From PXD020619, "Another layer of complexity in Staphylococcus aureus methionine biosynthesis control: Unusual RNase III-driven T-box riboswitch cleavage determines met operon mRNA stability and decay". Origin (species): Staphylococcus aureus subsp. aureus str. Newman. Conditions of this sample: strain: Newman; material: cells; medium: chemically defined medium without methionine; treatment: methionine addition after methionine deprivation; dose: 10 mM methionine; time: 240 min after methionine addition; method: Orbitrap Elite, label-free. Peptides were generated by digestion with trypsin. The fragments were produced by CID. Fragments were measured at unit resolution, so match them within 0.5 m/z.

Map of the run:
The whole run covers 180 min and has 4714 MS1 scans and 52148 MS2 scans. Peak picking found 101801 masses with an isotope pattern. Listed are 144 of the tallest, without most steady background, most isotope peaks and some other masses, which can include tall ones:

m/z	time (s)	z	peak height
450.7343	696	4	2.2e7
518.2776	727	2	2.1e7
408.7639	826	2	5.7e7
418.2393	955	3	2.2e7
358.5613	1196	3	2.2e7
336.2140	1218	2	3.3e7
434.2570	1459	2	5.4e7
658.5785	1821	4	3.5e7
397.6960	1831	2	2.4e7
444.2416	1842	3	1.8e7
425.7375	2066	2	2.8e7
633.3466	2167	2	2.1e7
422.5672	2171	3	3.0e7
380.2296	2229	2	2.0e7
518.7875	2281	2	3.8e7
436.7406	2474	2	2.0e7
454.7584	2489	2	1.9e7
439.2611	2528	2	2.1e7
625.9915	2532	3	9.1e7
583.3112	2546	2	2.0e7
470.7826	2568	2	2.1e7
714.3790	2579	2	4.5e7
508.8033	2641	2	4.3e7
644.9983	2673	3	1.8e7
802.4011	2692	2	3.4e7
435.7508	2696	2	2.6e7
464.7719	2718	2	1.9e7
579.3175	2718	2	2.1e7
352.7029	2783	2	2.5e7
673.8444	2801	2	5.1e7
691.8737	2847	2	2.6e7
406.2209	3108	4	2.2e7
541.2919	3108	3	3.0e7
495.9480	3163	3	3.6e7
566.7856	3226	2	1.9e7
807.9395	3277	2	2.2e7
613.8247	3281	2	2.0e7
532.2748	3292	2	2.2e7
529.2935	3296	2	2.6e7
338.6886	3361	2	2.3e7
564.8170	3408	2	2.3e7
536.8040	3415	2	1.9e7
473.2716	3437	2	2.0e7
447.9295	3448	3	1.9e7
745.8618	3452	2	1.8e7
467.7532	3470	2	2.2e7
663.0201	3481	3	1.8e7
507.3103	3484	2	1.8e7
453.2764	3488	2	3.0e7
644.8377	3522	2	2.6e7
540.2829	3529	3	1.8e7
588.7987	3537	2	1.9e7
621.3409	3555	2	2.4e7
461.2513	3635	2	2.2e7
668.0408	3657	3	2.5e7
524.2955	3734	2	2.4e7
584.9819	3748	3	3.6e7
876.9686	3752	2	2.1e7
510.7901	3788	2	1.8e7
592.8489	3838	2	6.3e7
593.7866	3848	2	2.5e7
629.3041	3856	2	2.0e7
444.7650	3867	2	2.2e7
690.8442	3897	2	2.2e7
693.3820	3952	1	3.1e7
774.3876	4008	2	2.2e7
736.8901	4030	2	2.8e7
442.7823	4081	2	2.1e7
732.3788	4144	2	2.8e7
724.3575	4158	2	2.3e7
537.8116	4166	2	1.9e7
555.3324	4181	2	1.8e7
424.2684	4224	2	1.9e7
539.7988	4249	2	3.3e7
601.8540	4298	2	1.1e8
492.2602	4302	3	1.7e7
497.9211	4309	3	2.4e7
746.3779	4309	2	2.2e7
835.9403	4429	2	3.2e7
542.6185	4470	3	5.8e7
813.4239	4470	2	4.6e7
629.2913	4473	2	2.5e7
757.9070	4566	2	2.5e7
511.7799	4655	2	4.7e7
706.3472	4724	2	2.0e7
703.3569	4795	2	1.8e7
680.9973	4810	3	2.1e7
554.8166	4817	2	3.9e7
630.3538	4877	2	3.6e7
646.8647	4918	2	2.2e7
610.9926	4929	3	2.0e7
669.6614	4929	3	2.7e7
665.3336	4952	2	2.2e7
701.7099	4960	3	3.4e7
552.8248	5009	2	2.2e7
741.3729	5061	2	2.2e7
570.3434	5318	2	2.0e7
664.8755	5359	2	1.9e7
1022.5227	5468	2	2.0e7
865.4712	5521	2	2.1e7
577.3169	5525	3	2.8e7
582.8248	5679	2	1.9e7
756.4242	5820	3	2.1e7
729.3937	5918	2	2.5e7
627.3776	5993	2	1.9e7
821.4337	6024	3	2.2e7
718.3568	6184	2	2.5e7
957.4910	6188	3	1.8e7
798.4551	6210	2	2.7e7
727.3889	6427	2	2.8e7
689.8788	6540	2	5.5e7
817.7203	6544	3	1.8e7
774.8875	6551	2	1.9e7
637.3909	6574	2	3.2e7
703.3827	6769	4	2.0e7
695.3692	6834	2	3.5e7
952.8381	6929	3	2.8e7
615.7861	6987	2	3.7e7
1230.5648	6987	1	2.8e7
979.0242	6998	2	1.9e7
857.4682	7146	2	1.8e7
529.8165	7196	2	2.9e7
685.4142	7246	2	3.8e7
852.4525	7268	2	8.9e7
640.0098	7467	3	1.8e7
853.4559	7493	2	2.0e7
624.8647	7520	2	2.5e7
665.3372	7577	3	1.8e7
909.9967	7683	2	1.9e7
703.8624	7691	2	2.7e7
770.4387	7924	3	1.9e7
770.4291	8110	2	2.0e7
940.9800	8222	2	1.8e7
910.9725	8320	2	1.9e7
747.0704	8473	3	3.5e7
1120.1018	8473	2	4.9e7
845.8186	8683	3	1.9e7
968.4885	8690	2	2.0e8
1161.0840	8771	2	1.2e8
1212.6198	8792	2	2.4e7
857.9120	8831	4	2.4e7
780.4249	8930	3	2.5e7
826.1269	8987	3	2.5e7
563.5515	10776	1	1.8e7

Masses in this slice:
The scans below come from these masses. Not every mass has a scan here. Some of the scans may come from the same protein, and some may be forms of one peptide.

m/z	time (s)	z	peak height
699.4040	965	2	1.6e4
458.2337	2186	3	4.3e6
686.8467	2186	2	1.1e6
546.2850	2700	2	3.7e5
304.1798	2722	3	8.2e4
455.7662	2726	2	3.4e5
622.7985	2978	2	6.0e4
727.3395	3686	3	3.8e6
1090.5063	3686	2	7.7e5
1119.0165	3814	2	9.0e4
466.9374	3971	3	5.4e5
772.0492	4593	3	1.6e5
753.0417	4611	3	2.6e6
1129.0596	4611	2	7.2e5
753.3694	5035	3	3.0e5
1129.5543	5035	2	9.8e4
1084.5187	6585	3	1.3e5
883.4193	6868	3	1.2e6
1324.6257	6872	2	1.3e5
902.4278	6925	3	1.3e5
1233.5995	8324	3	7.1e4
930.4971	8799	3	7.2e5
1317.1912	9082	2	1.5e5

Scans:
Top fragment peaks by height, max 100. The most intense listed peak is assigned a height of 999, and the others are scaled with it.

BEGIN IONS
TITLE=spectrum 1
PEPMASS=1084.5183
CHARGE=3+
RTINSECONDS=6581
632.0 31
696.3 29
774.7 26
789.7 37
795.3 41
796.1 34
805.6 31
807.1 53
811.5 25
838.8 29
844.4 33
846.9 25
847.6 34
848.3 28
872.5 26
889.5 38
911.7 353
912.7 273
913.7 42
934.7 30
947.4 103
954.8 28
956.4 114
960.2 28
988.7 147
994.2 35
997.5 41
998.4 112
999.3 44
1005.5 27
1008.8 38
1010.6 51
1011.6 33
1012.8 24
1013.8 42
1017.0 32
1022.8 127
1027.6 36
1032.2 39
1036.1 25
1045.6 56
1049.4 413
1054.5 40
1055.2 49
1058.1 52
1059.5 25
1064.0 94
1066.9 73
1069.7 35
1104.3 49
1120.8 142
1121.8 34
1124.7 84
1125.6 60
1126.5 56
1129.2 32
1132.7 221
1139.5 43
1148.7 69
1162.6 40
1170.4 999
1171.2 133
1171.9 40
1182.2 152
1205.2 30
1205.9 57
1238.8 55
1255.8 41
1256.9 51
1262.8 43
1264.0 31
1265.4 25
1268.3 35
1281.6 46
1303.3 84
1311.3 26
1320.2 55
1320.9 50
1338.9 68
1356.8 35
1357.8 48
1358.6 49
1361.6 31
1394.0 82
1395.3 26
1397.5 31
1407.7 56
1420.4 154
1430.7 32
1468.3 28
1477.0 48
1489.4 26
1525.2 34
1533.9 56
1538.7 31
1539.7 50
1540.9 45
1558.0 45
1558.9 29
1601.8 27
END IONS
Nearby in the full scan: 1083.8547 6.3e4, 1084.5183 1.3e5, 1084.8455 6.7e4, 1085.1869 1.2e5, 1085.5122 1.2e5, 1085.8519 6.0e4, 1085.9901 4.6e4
Peak identities: {"y10": 956.4, "y21(2+)": 1022.8, "y23(2+) +GY": 1132.7, "y24(2+) +V": 1182.2, "y26(2+) +EI": 1303.3, "y28(2+) +YA": 1420.4, "y28(3+)": 947.4, "b8": 889.5, "b9 +V": 988.7, "b10 +G": 1045.6}
Likeliest peptide: (+57.02)-GANIYAEIVGYGTTGDAYHITAPAPEGEGGSR (prob. 65%)
Source protein: 3-oxoacyl-[acyl-carrier-protein] synthase 2 (fabF, Q5TKS0), if the peptide is right

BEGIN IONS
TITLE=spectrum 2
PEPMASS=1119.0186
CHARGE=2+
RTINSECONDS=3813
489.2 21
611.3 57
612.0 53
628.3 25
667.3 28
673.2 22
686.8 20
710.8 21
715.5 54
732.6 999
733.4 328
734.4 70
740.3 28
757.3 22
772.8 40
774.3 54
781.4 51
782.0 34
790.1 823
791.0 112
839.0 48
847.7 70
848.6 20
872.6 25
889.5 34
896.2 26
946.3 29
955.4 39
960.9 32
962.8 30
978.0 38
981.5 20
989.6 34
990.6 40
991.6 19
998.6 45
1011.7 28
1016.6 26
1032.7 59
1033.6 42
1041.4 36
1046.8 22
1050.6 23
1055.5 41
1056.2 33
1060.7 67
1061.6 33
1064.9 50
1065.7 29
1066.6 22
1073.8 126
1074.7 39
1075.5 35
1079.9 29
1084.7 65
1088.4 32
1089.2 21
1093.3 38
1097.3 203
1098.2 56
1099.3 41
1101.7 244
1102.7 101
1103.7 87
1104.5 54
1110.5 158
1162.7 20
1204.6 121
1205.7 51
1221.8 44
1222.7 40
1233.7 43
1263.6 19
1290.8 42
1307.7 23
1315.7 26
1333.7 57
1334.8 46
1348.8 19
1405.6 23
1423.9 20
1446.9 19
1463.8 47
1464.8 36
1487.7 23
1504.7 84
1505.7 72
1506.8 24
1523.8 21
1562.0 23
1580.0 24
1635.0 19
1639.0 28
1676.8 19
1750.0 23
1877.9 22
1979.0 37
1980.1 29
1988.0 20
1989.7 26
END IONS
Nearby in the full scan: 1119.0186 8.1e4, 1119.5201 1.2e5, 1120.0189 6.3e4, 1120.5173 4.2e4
Peak identities: no ion series assigned
Likeliest peptide: unassigned

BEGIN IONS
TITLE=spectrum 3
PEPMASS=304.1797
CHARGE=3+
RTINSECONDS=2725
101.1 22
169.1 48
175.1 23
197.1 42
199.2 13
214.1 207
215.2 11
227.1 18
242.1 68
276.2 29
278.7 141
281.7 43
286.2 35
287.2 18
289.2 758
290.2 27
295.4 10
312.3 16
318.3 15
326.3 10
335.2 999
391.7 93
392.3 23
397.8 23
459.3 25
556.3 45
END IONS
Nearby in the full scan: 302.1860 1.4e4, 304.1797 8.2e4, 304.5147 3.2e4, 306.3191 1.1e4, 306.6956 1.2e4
Peak identities: {"y1 +R": 175.1, "y4 +HML": 556.3, "y4(2+)": 278.7, "y5(2+) +L": 335.2, "y6(2+) +I": 391.7, "b3 +AGI": 242.1, "b4-H2O(2+)": 169.1, "a2": 101.1, "a3": 214.1}
Likeliest peptide: AGILHMLR (prob. 75%)
Source protein: Uncharacterized protein (QU38_01435, A0AA40MJD1), if the peptide is right

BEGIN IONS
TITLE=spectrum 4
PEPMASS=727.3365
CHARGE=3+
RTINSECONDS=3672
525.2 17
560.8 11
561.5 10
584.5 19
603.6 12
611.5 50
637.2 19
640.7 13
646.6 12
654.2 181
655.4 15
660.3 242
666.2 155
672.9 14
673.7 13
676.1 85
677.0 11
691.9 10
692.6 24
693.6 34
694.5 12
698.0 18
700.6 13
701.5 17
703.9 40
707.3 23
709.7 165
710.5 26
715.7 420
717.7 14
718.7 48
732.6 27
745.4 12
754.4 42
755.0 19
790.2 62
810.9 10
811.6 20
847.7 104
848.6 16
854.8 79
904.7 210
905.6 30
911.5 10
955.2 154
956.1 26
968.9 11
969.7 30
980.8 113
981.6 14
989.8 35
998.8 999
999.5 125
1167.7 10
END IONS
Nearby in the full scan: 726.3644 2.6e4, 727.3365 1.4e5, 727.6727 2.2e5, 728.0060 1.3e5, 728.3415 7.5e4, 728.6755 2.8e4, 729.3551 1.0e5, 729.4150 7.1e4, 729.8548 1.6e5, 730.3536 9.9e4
Peak identities: {"y10(2+)": 611.5, "y11(2+) +E": 676.1, "y12(2+) +I": 732.6, "y13(2+) +D": 790.2, "y14(2+) +D": 847.7, "y15(2+) +N": 904.7, "y16(2+) +T": 955.2, "y17(2+) +S": 998.8, "y17(3+)": 666.2, "y18(3+) +L": 703.9, "b13-H2O(2+)": 715.7}
Likeliest peptide: ALSTNDDIETAC(+57.02)RPFQEGR (prob. 99%)
Source protein: 3-oxoacyl-[acyl-carrier-protein] synthase 2 (fabF, Q5TKS0)

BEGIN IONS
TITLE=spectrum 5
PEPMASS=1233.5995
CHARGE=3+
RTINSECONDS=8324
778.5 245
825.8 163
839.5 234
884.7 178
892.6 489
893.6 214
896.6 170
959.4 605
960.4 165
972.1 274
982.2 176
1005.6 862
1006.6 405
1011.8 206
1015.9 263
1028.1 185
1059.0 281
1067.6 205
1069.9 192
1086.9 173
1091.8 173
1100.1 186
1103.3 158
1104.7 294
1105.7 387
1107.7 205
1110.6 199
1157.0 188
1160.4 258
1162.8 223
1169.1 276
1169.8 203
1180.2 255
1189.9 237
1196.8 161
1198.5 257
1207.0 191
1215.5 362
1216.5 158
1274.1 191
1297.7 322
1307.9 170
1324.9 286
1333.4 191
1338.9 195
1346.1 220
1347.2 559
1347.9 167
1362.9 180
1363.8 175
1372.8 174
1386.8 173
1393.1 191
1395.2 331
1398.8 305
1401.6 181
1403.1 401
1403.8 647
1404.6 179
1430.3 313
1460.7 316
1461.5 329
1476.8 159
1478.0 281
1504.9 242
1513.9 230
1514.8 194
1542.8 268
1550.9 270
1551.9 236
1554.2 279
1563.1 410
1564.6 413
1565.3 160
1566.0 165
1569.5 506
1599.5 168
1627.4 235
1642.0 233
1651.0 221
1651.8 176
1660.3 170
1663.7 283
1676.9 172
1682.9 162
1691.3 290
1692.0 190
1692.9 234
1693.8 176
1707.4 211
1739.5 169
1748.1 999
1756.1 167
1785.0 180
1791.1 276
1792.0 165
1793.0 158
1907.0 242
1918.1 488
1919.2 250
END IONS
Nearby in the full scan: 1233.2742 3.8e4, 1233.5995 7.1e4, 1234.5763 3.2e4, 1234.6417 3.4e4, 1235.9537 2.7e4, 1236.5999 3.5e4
Peak identities: no ion series assigned
Likeliest peptide: no reliable match

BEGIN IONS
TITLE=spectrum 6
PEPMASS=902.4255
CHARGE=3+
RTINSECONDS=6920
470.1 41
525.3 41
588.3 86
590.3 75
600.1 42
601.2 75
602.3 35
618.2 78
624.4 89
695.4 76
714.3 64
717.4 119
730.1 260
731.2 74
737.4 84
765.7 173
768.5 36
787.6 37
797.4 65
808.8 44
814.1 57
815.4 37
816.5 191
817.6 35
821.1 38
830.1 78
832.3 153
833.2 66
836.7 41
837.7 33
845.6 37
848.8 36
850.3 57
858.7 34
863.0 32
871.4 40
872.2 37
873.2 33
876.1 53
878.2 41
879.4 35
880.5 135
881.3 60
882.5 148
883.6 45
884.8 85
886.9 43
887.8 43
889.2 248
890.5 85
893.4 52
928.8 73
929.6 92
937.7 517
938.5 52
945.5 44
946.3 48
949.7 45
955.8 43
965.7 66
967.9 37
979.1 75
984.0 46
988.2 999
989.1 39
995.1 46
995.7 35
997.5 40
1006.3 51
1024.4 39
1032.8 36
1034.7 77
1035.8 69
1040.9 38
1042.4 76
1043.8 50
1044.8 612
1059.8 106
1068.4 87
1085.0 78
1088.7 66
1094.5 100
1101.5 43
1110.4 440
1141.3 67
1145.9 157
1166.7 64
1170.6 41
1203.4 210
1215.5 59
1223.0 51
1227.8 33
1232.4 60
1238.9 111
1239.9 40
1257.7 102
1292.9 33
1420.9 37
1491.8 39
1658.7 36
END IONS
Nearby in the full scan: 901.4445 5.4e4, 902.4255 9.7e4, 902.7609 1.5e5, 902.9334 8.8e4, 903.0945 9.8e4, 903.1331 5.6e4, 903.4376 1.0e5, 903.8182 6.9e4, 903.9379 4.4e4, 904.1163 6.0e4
Peak identities: {"y7": 695.4, "y14(2+)": 730.1, "y15(2+) +A": 765.7, "y16 +E": 1658.7, "y16(2+)": 830.1, "y17(2+) +T": 880.5, "y19(2+) +GG": 937.7, "y20(2+) +T": 988.2, "y21(2+) +I": 1044.8, "y22(2+) +M": 1110.4, "y23(2+) +A": 1145.9, "y24(2+) +D": 1203.4, "y25(2+) +A": 1238.9, "b6": 618.2, "b8 +IT": 832.3, "b9 +G": 889.2, "b10 +G": 946.3, "y6 or b13(2+)": 624.4, "b8 iso1": 833.2}
Likeliest peptide: (+57.02)-GDADAMITGGTEAPITHMAIAGFSASR (prob. 65%)
Source protein: 3-oxoacyl-[acyl-carrier-protein] synthase 2 (fabF, Q5TKS0), if the peptide is right

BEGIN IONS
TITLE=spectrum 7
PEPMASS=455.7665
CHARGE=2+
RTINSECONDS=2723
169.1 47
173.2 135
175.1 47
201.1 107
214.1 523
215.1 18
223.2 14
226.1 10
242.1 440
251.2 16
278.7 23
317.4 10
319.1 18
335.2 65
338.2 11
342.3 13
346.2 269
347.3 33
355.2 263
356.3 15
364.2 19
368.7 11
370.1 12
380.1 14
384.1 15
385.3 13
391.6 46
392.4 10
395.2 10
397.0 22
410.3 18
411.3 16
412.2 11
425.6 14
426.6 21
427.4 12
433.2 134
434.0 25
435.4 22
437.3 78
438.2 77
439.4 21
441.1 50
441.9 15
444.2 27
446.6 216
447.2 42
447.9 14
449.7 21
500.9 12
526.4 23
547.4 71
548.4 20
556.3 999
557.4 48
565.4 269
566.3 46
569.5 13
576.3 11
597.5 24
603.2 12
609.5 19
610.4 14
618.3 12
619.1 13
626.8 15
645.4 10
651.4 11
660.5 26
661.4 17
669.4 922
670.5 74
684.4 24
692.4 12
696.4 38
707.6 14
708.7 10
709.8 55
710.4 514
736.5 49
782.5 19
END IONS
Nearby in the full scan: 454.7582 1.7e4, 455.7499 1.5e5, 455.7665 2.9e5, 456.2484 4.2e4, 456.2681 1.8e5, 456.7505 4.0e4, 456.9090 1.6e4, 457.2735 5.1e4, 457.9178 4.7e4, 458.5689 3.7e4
Peak identities: no ion series assigned
Likeliest peptide: unassigned

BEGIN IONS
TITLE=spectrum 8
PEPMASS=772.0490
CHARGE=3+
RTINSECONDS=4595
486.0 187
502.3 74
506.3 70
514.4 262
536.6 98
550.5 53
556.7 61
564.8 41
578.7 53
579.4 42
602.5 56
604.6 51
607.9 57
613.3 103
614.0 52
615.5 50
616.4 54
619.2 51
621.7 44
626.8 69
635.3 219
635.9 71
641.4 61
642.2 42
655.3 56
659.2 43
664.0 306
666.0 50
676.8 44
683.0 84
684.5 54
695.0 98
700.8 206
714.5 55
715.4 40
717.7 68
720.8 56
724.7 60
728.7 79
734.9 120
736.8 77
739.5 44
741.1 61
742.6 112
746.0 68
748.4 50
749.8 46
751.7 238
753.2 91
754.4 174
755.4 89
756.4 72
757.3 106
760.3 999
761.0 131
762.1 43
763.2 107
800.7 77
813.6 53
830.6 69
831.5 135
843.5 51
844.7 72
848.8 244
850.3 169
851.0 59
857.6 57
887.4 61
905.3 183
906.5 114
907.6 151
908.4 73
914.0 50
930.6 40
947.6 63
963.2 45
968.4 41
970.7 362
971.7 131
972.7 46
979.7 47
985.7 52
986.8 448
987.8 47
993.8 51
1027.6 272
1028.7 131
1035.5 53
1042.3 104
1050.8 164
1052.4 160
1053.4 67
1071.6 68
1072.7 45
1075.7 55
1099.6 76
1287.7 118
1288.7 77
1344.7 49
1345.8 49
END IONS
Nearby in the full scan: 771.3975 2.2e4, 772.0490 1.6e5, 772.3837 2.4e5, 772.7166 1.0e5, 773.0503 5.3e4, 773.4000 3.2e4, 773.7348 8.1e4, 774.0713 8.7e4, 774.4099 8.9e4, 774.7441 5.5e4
Peak identities: {"y7": 831.5, "y8 +V": 930.6, "y9 +P": 1027.6, "y9(2+)": 514.4, "y16(2+)": 848.8, "y17(2+) +L": 905.3, "y18(2+) +Y": 986.8, "y19(2+) +Q": 1050.8, "y19(3+)": 700.8, "b4": 506.3, "b5 +L": 619.2, "b10": 1099.6, "b12 +ST": 1287.7, "b14(2+) +PV": 742.6, "y9 iso1": 1028.7, "b12 iso1": 1288.7}
Likeliest peptide: DVQYLNAHGTSTPVGDLNE(+57.02)VK (prob. 35%) / DVQYLNAHGTSTPVGD(+57.02)LNEVK (prob. 25%) / DVQYLNAHGTSTPVGDLNEVK(+57.02) (prob. 10%)
Localization is not certain.
Source protein: 3-oxoacyl-[acyl-carrier-protein] synthase 2 (fabF, Q5TKS0), if the peptide is right

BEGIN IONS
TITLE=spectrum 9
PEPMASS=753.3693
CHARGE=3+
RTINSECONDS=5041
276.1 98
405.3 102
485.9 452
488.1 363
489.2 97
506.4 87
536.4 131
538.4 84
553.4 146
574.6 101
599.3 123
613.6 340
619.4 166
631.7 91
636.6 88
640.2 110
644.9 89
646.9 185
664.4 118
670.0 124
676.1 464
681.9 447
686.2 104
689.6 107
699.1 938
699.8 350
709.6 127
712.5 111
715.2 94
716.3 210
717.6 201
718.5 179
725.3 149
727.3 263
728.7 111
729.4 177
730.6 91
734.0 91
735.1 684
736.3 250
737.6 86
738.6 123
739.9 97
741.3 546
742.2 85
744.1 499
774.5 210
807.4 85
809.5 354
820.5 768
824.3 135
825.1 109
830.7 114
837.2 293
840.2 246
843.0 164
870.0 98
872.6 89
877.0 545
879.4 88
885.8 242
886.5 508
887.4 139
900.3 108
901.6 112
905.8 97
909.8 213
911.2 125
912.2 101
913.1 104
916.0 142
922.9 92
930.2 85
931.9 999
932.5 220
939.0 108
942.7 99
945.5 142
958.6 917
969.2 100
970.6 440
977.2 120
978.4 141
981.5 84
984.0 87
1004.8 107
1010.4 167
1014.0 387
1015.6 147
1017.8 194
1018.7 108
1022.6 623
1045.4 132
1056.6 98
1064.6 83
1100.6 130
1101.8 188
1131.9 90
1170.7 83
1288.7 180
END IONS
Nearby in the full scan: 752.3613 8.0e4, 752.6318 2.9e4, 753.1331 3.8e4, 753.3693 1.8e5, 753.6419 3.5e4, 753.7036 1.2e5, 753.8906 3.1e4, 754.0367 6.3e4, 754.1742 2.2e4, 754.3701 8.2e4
Peak identities: {"y6": 717.6, "y7 +G": 774.5, "y9 +PV": 970.6, "y10(2+) +T": 536.4, "y14(2+)": 727.3, "y16(2+) +N(+0.98)A": 820.5, "y17(2+) +L": 877.0, "y18(2+) +Y": 958.6, "y19(2+) +Q": 1022.6, "b5": 619.4, "b10": 1100.6, "b12 +ST": 1288.7, "b12(2+)": 644.9, "b18(2+)": 942.7, "b20(2+) +EV": 1056.6, "b9-H2O": 981.5}
Likeliest peptide: DVQYLN(+0.98)AHGTSTPVGDLNEVK (prob. 95%)
Source protein: 3-oxoacyl-[acyl-carrier-protein] synthase 2 (fabF, Q5TKS0)

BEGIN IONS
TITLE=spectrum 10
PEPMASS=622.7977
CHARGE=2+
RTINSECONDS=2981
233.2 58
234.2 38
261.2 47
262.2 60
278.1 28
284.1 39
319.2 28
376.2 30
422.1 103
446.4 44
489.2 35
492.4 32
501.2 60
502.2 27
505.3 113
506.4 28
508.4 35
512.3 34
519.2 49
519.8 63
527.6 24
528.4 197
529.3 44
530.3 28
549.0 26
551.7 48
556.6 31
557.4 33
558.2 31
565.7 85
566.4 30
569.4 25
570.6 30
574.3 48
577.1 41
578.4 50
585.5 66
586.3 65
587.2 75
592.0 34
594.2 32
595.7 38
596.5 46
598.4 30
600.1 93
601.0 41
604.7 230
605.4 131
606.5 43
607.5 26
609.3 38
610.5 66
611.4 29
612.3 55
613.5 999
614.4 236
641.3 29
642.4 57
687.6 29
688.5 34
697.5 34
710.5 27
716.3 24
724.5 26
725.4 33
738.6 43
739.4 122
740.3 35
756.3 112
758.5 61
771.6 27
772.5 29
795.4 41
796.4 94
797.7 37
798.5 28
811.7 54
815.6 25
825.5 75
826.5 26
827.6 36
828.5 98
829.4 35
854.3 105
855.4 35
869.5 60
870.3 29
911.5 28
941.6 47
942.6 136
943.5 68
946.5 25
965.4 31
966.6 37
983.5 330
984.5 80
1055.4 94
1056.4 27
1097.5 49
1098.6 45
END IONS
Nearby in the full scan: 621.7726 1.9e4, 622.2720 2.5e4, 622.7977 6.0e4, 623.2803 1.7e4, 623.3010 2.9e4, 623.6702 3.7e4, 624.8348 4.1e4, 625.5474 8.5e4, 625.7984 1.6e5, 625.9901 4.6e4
Peak identities: {"y4": 512.3, "y6 +ED": 756.3, "y8 +NI": 983.5, "y9(2+) +F": 565.7, "b3 +NFN": 376.2, "b4 +I": 489.2, "y5-H2O": 609.3, "y6-NH3": 739.4, "b5-H2O": 600.1, "b6-NH3": 716.3, "prec-H2O(2+)": 613.5, "b5-H2O iso1": 601.0, "y6-NH3 iso1": 740.3, "y8 iso1": 984.5}
Likeliest peptide: NFNIEDHIDK (prob. 95%)
Source protein: 3-oxoacyl-[acyl-carrier-protein] synthase 2 (fabF, Q5TKS0)

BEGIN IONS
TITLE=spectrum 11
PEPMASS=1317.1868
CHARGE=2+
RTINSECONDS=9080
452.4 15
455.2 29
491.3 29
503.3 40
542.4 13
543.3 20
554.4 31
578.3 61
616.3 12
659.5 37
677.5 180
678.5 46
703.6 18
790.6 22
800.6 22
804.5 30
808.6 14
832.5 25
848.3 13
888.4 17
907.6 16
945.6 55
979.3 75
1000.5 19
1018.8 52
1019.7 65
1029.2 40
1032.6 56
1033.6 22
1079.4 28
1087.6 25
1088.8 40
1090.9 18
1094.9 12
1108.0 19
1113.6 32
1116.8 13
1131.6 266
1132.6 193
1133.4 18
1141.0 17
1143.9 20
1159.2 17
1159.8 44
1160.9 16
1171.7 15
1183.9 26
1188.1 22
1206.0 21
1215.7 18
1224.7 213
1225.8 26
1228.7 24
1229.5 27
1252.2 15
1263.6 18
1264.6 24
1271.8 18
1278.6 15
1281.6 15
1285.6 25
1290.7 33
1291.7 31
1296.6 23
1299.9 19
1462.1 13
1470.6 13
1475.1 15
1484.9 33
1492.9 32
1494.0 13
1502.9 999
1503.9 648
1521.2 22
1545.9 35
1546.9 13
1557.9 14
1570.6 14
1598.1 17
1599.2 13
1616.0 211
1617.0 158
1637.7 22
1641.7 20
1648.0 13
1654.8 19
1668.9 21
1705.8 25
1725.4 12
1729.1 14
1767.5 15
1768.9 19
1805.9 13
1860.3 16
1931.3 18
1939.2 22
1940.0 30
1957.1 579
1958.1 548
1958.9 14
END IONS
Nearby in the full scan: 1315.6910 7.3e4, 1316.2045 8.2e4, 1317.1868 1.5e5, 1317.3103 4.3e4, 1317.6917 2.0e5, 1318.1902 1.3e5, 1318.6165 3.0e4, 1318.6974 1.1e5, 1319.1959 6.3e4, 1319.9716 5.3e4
Peak identities: {"y5": 503.3, "y11": 1088.8, "y12 +A": 1159.8, "y13 +M": 1290.7, "y15 +PD": 1502.9, "y16 +I": 1616.0, "y19 +PML": 1957.1, "y19(2+)": 979.3, "b5": 578.3, "b6 +V": 677.5, "b10": 1131.6, "b11 +P": 1228.7, "b14 +DMA": 1545.9, "y15-H2O": 1484.9, "y19-H2O": 1939.2, "y19-NH3": 1940.0, "b6-H2O": 659.5, "b10-H2O": 1113.6, "b6 iso1": 678.5, "b10 iso1": 1132.6, "y12 iso1": 1160.9, "y13 iso1": 1291.7, "y15 iso1": 1503.9, "b14 iso1": 1546.9, "y16 iso1": 1617.0, "y19 iso1": 1958.1}
Likeliest peptide: VSPFFVPMLIPDMATGQVSIDLGAK (prob. 99%)
Source protein: 3-oxoacyl-[acyl-carrier-protein] synthase 2 (fabF, Q5TKS0)

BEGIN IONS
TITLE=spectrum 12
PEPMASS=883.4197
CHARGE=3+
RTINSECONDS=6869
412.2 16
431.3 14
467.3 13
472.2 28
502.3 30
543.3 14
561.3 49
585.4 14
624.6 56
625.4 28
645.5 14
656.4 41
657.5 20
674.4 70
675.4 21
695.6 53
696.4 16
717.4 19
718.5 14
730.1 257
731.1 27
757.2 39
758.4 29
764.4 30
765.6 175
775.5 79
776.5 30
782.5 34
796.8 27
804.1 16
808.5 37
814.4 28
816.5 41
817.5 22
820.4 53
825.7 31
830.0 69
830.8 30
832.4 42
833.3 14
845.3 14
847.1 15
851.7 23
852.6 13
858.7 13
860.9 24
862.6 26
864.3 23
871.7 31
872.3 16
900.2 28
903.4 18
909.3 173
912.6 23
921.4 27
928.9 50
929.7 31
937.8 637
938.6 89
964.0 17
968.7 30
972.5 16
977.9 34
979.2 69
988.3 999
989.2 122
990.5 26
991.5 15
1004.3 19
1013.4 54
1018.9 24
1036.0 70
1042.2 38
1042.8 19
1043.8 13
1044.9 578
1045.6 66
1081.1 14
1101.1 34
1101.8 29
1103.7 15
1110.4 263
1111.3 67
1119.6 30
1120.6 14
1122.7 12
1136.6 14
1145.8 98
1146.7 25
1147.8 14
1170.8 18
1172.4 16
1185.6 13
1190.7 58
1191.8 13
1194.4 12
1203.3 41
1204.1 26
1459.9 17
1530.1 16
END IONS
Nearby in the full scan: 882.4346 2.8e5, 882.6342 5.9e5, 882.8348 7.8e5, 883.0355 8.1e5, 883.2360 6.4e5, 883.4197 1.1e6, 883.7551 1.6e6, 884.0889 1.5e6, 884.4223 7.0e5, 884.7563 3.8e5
Peak identities: {"y6": 624.6, "y7 +A": 695.6, "y8 +I": 808.5, "y14(2+)": 730.1, "y15(2+) +A": 765.6, "y16(2+) +E": 830.0, "y18(2+) +GT": 909.3, "y19(2+) +G": 937.8, "y20(2+) +T": 988.3, "y21(2+) +I": 1044.9, "y22(2+) +M": 1110.4, "y23(2+) +A": 1145.8, "y24(2+) +D": 1203.3, "b6": 561.3, "b7 +I": 674.4, "b8 +T": 775.5, "b9 +G": 832.4, "b11 +GT": 990.5, "b12 +E": 1119.6, "b13 +A": 1190.7, "b7-H2O": 656.4, "y6 iso1": 625.4, "b7-H2O iso1": 657.5, "b7 iso1": 675.4, "y7 iso1": 696.4, "b8 iso1": 776.5, "b9 iso1": 833.3, "b11 iso1": 991.5, "b12 iso1": 1120.6, "b13 iso1": 1191.8}
Likeliest peptide: GDADAMITGGTEAPITHMAIAGFSASR (prob. 99%)
Source protein: 3-oxoacyl-[acyl-carrier-protein] synthase 2 (fabF, Q5TKS0)

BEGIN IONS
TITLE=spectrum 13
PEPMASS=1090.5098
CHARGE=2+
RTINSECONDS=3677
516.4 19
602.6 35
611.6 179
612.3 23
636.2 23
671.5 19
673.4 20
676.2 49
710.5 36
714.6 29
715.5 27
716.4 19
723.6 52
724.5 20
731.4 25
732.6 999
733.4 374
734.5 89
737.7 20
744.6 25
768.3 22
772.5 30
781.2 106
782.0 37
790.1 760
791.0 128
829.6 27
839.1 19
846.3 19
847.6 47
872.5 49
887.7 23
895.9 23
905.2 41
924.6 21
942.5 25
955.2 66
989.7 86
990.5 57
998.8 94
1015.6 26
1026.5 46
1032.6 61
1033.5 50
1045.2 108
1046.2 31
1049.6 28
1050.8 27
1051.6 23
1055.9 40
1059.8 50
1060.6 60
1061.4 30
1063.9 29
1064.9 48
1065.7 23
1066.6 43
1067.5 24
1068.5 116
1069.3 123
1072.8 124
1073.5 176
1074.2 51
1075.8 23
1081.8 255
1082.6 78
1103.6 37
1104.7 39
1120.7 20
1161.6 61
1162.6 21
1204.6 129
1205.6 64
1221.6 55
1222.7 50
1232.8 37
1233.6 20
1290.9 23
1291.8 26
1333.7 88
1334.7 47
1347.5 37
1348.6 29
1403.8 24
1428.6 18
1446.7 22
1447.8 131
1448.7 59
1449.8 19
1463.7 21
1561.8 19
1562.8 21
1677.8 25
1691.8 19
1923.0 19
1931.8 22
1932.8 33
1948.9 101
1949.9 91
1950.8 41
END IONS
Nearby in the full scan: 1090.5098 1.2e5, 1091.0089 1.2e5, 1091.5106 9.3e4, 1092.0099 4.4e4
Same neutral mass as scan 4, at another charge and at about the same time. The peaks in common include scan 4's y10(2+), y12(2+), y13(2+), y14(2+) and y17(2+).
Peak identities: {"y5": 636.2, "y8 +C(+57.02)RP": 1049.6, "y9 +A": 1120.7, "y10 +T": 1221.6, "y10(2+)": 611.6, "y12 +IE": 1463.7, "y12(2+)": 732.6, "y13(2+) +D": 790.1, "y14(2+) +D": 847.6, "y17(2+) +STN": 998.8, "b10": 1060.6, "b12 +AC(+57.02)": 1291.8, "b13 +R": 1447.8, "b15 +PF": 1691.8, "b17 +QE": 1948.9, "y7-NH3": 872.5, "y10-NH3": 1204.6, "y11-NH3": 1333.7, "y12-NH3": 1446.7, "y13-NH3": 1561.8, "y13-H2O(2+)": 781.2, "y17-H2O(2+)": 989.7, "b9-NH3": 942.5, "b17-NH3": 1931.8, "prec-H2O(2+)": 1081.8, "b10 iso1": 1061.4, "y10-NH3 iso1": 1205.6, "y10 iso1": 1222.7, "y11-NH3 iso1": 1334.7, "b13 iso1": 1448.7, "y13-NH3 iso1": 1562.8, "b17-NH3 iso1": 1932.8, "b17 iso1": 1949.9}
Likeliest peptide: ALSTNDDIETAC(+57.02)RPFQEGR (prob. 99%)
Source protein: 3-oxoacyl-[acyl-carrier-protein] synthase 2 (fabF, Q5TKS0)

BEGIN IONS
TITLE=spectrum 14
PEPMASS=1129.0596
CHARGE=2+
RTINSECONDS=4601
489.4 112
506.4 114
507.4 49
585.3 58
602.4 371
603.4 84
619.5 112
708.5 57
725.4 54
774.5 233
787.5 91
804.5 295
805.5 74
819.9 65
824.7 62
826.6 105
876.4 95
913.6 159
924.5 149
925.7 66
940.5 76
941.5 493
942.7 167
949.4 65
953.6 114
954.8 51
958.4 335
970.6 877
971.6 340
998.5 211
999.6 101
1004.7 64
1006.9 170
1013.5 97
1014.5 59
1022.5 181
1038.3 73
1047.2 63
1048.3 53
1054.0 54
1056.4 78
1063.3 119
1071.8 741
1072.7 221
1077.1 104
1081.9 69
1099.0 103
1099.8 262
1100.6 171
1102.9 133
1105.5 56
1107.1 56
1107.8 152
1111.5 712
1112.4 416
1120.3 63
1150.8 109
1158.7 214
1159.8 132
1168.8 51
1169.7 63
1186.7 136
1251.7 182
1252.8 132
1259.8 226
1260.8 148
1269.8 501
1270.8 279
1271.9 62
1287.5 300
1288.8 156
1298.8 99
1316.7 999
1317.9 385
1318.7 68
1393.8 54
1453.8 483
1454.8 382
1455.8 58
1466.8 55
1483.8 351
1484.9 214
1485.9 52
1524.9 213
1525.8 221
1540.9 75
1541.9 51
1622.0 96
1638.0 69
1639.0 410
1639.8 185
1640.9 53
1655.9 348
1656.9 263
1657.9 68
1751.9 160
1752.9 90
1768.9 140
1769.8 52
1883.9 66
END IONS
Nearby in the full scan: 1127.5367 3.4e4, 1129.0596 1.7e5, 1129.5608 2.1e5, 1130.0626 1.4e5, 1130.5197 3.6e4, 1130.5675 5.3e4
Relative to scan 9, the neutral mass is about 0.98 Da lighter. Shared peaks include scan 9's b5, y7, y9 and y18(2+).
Peak identities: {"y4": 489.4, "y7 +GDL": 774.5, "y9 +PV": 970.6, "y11 +ST": 1158.7, "y12 +T": 1259.8, "y13 +G": 1316.7, "y14 +H": 1453.8, "y15 +A": 1524.9, "y16 +N": 1639.0, "y18(2+) +YL": 958.4, "b4": 506.4, "b5 +L": 619.5, "b7 +NA": 804.5, "b8 +H": 941.5, "b9 +G": 998.5, "b11 +TS": 1186.7, "b14 +TPV": 1483.8, "b15 +G": 1540.9, "b16 +D": 1655.9, "b17 +L": 1768.9, "y9-NH3": 953.6, "y13-H2O": 1298.8, "b7-NH3": 787.5, "b8-NH3": 924.5, "b11-NH3": 1169.7, "b12-H2O": 1269.8, "b14-NH3": 1466.8, "b16-H2O": 1638.0, "a8": 913.6, "y5 or b5-NH3": 602.4, "y20(2+) or y10": 1071.8, "y17 or b17-NH3": 1751.9, "prec-H2O(2+)": 1120.3, "b4 iso1": 507.4, "b7 iso1": 805.5, "b8-NH3 iso1": 925.7, "b8 iso1": 942.7, "y9 iso1": 971.6, "b9 iso1": 999.6, "y11 iso1": 1159.8, "y12 iso1": 1260.8, "b12-H2O iso1": 1270.8, "y13 iso1": 1317.9, "y14 iso1": 1454.8, "b14 iso1": 1484.9, "y15 iso1": 1525.8, "b15 iso1": 1541.9, "y16 iso1": 1639.8, "b16 iso1": 1656.9, "b17 iso1": 1769.8}
Likeliest peptide: DVQYLNAHGTSTPVGDLNEVK (prob. 99%)
Source protein: 3-oxoacyl-[acyl-carrier-protein] synthase 2 (fabF, Q5TKS0)

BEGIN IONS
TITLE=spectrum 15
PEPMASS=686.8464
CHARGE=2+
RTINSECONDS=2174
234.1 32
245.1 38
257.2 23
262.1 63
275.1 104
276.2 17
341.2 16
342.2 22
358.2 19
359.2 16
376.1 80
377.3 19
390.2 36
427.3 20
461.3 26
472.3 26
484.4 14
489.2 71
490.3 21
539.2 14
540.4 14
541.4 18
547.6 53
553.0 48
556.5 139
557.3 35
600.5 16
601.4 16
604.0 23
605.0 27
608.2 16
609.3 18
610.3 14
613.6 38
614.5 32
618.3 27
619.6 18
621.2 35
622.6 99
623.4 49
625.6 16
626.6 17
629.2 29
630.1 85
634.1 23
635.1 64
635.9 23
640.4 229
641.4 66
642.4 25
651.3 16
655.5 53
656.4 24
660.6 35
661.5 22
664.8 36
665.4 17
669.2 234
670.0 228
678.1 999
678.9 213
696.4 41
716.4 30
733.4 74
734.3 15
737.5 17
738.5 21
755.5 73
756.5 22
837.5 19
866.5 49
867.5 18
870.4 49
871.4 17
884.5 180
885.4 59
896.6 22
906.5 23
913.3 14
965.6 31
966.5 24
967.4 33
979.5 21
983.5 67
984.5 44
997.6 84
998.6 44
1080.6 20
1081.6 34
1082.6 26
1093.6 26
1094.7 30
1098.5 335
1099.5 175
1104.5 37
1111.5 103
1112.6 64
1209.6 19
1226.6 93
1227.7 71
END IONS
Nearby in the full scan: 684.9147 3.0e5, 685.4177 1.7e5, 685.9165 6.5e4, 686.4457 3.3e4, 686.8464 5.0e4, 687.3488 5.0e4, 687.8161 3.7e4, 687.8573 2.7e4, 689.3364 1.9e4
Relative to scan 10, this peptide measures about 128.10 Da heavier. Shared peaks include that scan's b3 and b4. Moved by the same mass, divided by the ion's charge: that scan's y4 to 640.4 (y5 here), y6 to 884.5 (y7 here), y8 to 1111.5 (y9 here), y9(2+) to 630.1 (y10(2+) here).
Peak identities: {"y2 +KK": 275.1, "y3 +D": 390.2, "y5 +HI": 640.4, "y7 +ED": 884.5, "y8 +I": 997.6, "y9 +N": 1111.5, "y9(2+)": 556.5, "y10(2+) +F": 630.1, "b2 +NF": 262.1, "b3 +N": 376.1, "b4 +I": 489.2, "b5 +E": 618.3, "b6 +D": 733.4, "b7 +H": 870.4, "b8 +I": 983.5, "b9 +D": 1098.5, "b10 +K": 1226.6, "y2-H2O": 257.2, "y7-H2O": 866.5, "y8-H2O": 979.5, "y9-H2O": 1093.6, "b2-NH3": 245.1, "b4-NH3": 472.3, "b9-NH3": 1081.6, "a2": 234.1, "a4": 461.3, "prec-H2O(2+)": 678.1, "b3 iso1": 377.3, "b4 iso1": 490.3, "y5 iso1": 641.4, "b6 iso1": 734.3, "b7 iso1": 871.4, "y7 iso1": 885.4, "b8 iso1": 984.5, "y8 iso1": 998.6, "b9-NH3 iso1": 1082.6, "b9 iso1": 1099.5, "y9 iso1": 1112.6, "b10 iso1": 1227.7}
Likeliest peptide: NFNIEDHIDKK (prob. 99%)
Source protein: 3-oxoacyl-[acyl-carrier-protein] synthase 2 (fabF, Q5TKS0)

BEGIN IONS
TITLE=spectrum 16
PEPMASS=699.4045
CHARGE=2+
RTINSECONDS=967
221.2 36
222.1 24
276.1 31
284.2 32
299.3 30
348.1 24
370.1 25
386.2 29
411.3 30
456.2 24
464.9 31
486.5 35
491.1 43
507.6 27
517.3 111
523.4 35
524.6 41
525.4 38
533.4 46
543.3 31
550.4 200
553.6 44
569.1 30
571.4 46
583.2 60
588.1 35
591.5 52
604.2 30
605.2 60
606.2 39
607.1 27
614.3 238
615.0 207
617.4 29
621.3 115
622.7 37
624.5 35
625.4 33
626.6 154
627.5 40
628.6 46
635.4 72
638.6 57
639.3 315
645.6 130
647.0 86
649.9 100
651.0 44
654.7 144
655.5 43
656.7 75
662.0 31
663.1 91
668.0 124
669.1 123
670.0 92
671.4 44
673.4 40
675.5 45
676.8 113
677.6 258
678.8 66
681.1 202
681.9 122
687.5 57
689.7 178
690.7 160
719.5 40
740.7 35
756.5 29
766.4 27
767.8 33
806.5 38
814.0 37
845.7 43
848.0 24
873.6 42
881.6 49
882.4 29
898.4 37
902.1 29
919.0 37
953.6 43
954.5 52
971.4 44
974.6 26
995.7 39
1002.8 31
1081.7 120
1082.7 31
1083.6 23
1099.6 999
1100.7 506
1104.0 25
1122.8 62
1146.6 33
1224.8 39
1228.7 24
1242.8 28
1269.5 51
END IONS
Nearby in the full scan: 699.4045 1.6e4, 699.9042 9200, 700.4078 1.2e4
Peak identities: {"y2 +EK": 276.1, "y4 +IQ": 517.3, "y5 +K": 645.6, "y7 +VE": 873.6, "y9 +PE": 1099.6, "y9(2+)": 550.4, "y10(2+) +K": 614.3, "y11(2+) +A": 649.9, "b3 +VAK": 299.3, "b6 +PEV": 624.5, "b8 +EK": 881.6, "b10 +IQ": 1122.8, "b11(2+) +E": 626.6, "y6-H2O": 756.5, "y9-H2O": 1081.7, "b8 iso1": 882.4, "y9 iso1": 1100.7}
Likeliest peptide: VAKPEVEKIQEK (prob. 99%)
Source protein: Membrane protein insertase YidC (yidC, A6QIT4)

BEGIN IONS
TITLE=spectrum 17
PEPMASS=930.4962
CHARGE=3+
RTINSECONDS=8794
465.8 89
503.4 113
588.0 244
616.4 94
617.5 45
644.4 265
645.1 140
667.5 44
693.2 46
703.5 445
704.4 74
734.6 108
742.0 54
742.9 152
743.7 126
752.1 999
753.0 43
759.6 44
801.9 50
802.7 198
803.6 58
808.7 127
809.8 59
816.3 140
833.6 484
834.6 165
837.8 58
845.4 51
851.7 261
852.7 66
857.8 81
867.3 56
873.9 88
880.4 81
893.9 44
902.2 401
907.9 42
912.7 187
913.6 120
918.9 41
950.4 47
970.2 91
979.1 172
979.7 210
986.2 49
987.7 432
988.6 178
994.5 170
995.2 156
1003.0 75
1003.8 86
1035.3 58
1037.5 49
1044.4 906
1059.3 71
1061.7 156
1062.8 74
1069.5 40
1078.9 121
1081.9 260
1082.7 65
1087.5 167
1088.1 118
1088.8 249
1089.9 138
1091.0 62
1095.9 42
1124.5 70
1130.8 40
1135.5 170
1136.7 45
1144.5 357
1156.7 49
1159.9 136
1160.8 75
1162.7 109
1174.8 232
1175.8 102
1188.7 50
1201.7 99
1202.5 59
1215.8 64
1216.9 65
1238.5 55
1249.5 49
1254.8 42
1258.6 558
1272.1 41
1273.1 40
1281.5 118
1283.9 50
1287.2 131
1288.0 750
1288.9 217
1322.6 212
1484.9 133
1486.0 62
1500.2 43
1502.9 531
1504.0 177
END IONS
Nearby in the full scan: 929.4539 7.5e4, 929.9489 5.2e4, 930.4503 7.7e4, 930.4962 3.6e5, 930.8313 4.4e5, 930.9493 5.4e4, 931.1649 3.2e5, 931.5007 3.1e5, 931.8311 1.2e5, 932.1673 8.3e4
Against scan 11, this peptide measures about 156.11 Da heavier. The peaks in common include scan 11's y5, y11, y12, y15 and y19(2+). Shifted by that mass: that scan's b5 to 734.6 (b6 here), b6 to 833.6 (b7 here), b10 to 1288.0 (b11 here).
Peak identities: {"y5": 503.4, "y6 +I": 616.4, "y7 +S": 703.5, "y8 +V": 802.7, "y10 +GQ": 987.7, "y11 +T": 1088.8, "y12 +A": 1159.9, "y15 +PDM": 1502.9, "y15(2+)": 752.1, "y16(2+) +I": 808.7, "y19(2+) +PML": 979.1, "b6": 734.6, "b7 +V": 833.6, "b9 +PM": 1061.7, "b10 +L": 1174.8, "b10(2+)": 588.0, "b11 +I": 1288.0, "b11(2+)": 644.4, "b14(2+) +PDM": 816.3, "b15(2+) +A": 851.7, "b16(2+) +T": 902.2, "b19(2+) +GQV": 1044.4, "b21(2+) +SI": 1144.5, "b22(2+) +D": 1201.7, "b23(2+) +L": 1258.6, "b25(2+) +GA": 1322.6, "y19-H2O(2+)": 970.2, "b10-H2O": 1156.7, "b20-H2O(2+)": 1078.9, "b8(2+) or y9(2+)": 465.8, "b8-H2O or y9-H2O": 912.7, "y6 iso1": 617.5, "y7 iso1": 704.4, "y8 iso1": 803.6, "b7 iso1": 834.6, "y10 iso1": 988.6, "b9 iso1": 1062.8, "y11 iso1": 1089.9, "y12 iso1": 1160.8, "b11 iso1": 1288.9, "y15 iso1": 1504.0}
Likeliest peptide: RVSPFFVPMLIPDMATGQVSIDLGAK (prob. 99%)
Source protein: 3-oxoacyl-[acyl-carrier-protein] synthase 2 (fabF, Q5TKS0)

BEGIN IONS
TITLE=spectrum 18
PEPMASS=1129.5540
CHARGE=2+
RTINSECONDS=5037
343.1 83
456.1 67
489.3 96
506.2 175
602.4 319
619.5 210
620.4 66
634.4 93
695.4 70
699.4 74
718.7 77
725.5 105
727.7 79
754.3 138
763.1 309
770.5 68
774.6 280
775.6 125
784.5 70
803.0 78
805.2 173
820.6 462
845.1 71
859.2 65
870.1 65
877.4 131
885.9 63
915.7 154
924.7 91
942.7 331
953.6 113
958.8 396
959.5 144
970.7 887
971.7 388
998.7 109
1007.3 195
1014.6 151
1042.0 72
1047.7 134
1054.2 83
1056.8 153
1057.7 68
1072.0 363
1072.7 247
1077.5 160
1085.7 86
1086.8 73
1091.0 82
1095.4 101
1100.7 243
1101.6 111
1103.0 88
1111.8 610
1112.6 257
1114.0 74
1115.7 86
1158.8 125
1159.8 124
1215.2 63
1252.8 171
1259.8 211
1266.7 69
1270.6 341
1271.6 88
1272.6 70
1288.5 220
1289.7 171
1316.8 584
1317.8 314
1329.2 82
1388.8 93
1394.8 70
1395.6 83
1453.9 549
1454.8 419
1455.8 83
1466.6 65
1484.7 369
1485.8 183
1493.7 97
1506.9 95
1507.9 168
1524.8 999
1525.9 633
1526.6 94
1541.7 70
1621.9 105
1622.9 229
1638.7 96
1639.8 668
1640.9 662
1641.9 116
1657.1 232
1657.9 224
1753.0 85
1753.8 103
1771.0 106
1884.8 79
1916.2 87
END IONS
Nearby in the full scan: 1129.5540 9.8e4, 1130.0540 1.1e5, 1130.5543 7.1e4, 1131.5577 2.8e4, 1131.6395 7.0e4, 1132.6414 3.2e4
Same neutral mass as scan 9, at another charge and at about the same time. Recurring here: that scan's b10, b12, b20(2+), y7, y9, y14(2+), y16(2+) and y18(2+).
Peak identities: {"y5": 602.4, "y7 +GD": 774.6, "y9 +PV": 970.7, "y11 +ST": 1158.8, "y12 +T": 1259.8, "y13 +G": 1316.8, "y14 +H": 1453.9, "y14(2+)": 727.7, "y15 +A": 1524.8, "y15(2+)": 763.1, "y16 +N(+0.98)": 1639.8, "y16(2+)": 820.6, "y17 +L": 1753.0, "y18 +Y": 1916.2, "y18(2+)": 958.8, "b3 +DVQ": 343.1, "b4 +Y": 506.2, "b5 +L": 619.5, "b8 +N(+0.98)AH": 942.7, "b10 +GT": 1100.7, "b12 +ST": 1288.5, "b14 +PV": 1484.7, "b15 +G": 1541.7, "b16 +D": 1657.1, "b19(2+) +LNE": 1007.3, "b20(2+) +V": 1056.8, "y6-H2O": 699.4, "y9-NH3": 953.6, "y14-H2O(2+)": 718.7, "y15-H2O": 1506.9, "y15-NH3": 1507.9, "y16-H2O": 1621.9, "y16-NH3": 1622.9, "b8-H2O": 924.7, "b12-H2O": 1270.6, "b14-H2O": 1466.6, "b16-H2O": 1638.7, "y4 or b4-NH3": 489.3, "y10 or y20(2+)": 1072.0, "b5 iso1": 620.4, "y7 iso1": 775.6, "y9 iso1": 971.7, "b10 iso1": 1101.6, "b12-H2O iso1": 1271.6, "b12 iso1": 1289.7, "y13 iso1": 1317.8, "y14 iso1": 1454.8, "b14 iso1": 1485.8, "y15 iso1": 1525.9, "y16 iso1": 1640.9, "b16 iso1": 1657.9, "y17 iso1": 1753.8}
Likeliest peptide: DVQYLN(+0.98)AHGTSTPVGDLNEVK (prob. 95%)
Source protein: 3-oxoacyl-[acyl-carrier-protein] synthase 2 (fabF, Q5TKS0)

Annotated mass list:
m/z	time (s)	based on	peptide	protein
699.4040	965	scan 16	VAKPEVEKIQEK	yidC
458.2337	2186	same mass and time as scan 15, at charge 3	NFNIEDHIDKK	fabF
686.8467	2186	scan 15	NFNIEDHIDKK	fabF
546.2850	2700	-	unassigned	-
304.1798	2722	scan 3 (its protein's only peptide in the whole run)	AGILHMLR (uncertain)	Uncharacterized protein (A0AA40MJD1), if the peptide is right (rests on one peptide)
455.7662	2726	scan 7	unassigned	-
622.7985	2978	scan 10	NFNIEDHIDK	fabF
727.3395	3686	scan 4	ALSTNDDIETAC(+57.02)RPFQEGR	fabF
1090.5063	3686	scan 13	ALSTNDDIETAC(+57.02)RPFQEGR	fabF
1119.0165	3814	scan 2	unassigned	-
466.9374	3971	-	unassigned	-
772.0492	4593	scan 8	DVQYLNAHGTSTPVGDLNE(+57.02)VK (only a guess)	fabF, if the peptide is right
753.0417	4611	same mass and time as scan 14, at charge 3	DVQYLNAHGTSTPVGDLNEVK	fabF
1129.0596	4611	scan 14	DVQYLNAHGTSTPVGDLNEVK	fabF
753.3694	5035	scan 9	DVQYLN(+0.98)AHGTSTPVGDLNEVK	fabF
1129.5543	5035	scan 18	DVQYLN(+0.98)AHGTSTPVGDLNEVK	fabF
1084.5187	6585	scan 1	(+57.02)-GANIYAEIVGYGTTGDAYHITAPAPEGEGGSR (uncertain)	fabF, if the peptide is right
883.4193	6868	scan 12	GDADAMITGGTEAPITHMAIAGFSASR	fabF
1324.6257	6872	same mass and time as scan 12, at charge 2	GDADAMITGGTEAPITHMAIAGFSASR	fabF
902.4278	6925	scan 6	(+57.02)-GDADAMITGGTEAPITHMAIAGFSASR (uncertain)	fabF, if the peptide is right
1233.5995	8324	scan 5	unassigned	-
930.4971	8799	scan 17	RVSPFFVPMLIPDMATGQVSIDLGAK	fabF
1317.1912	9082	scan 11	VSPFFVPMLIPDMATGQVSIDLGAK	fabF

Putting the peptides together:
- Scans 4, 9, 10, 11, 12, 13, 14, 15, 17 and 18: 7 peptides of 3-oxoacyl-[acyl-carrier-protein] synthase 2 (fabF, Q5TKS0). These scans cover residues 50-60, 123-148, 175-220 and 290-310 of its 403 residues. Scans 1, 6 and 8 may belong here too.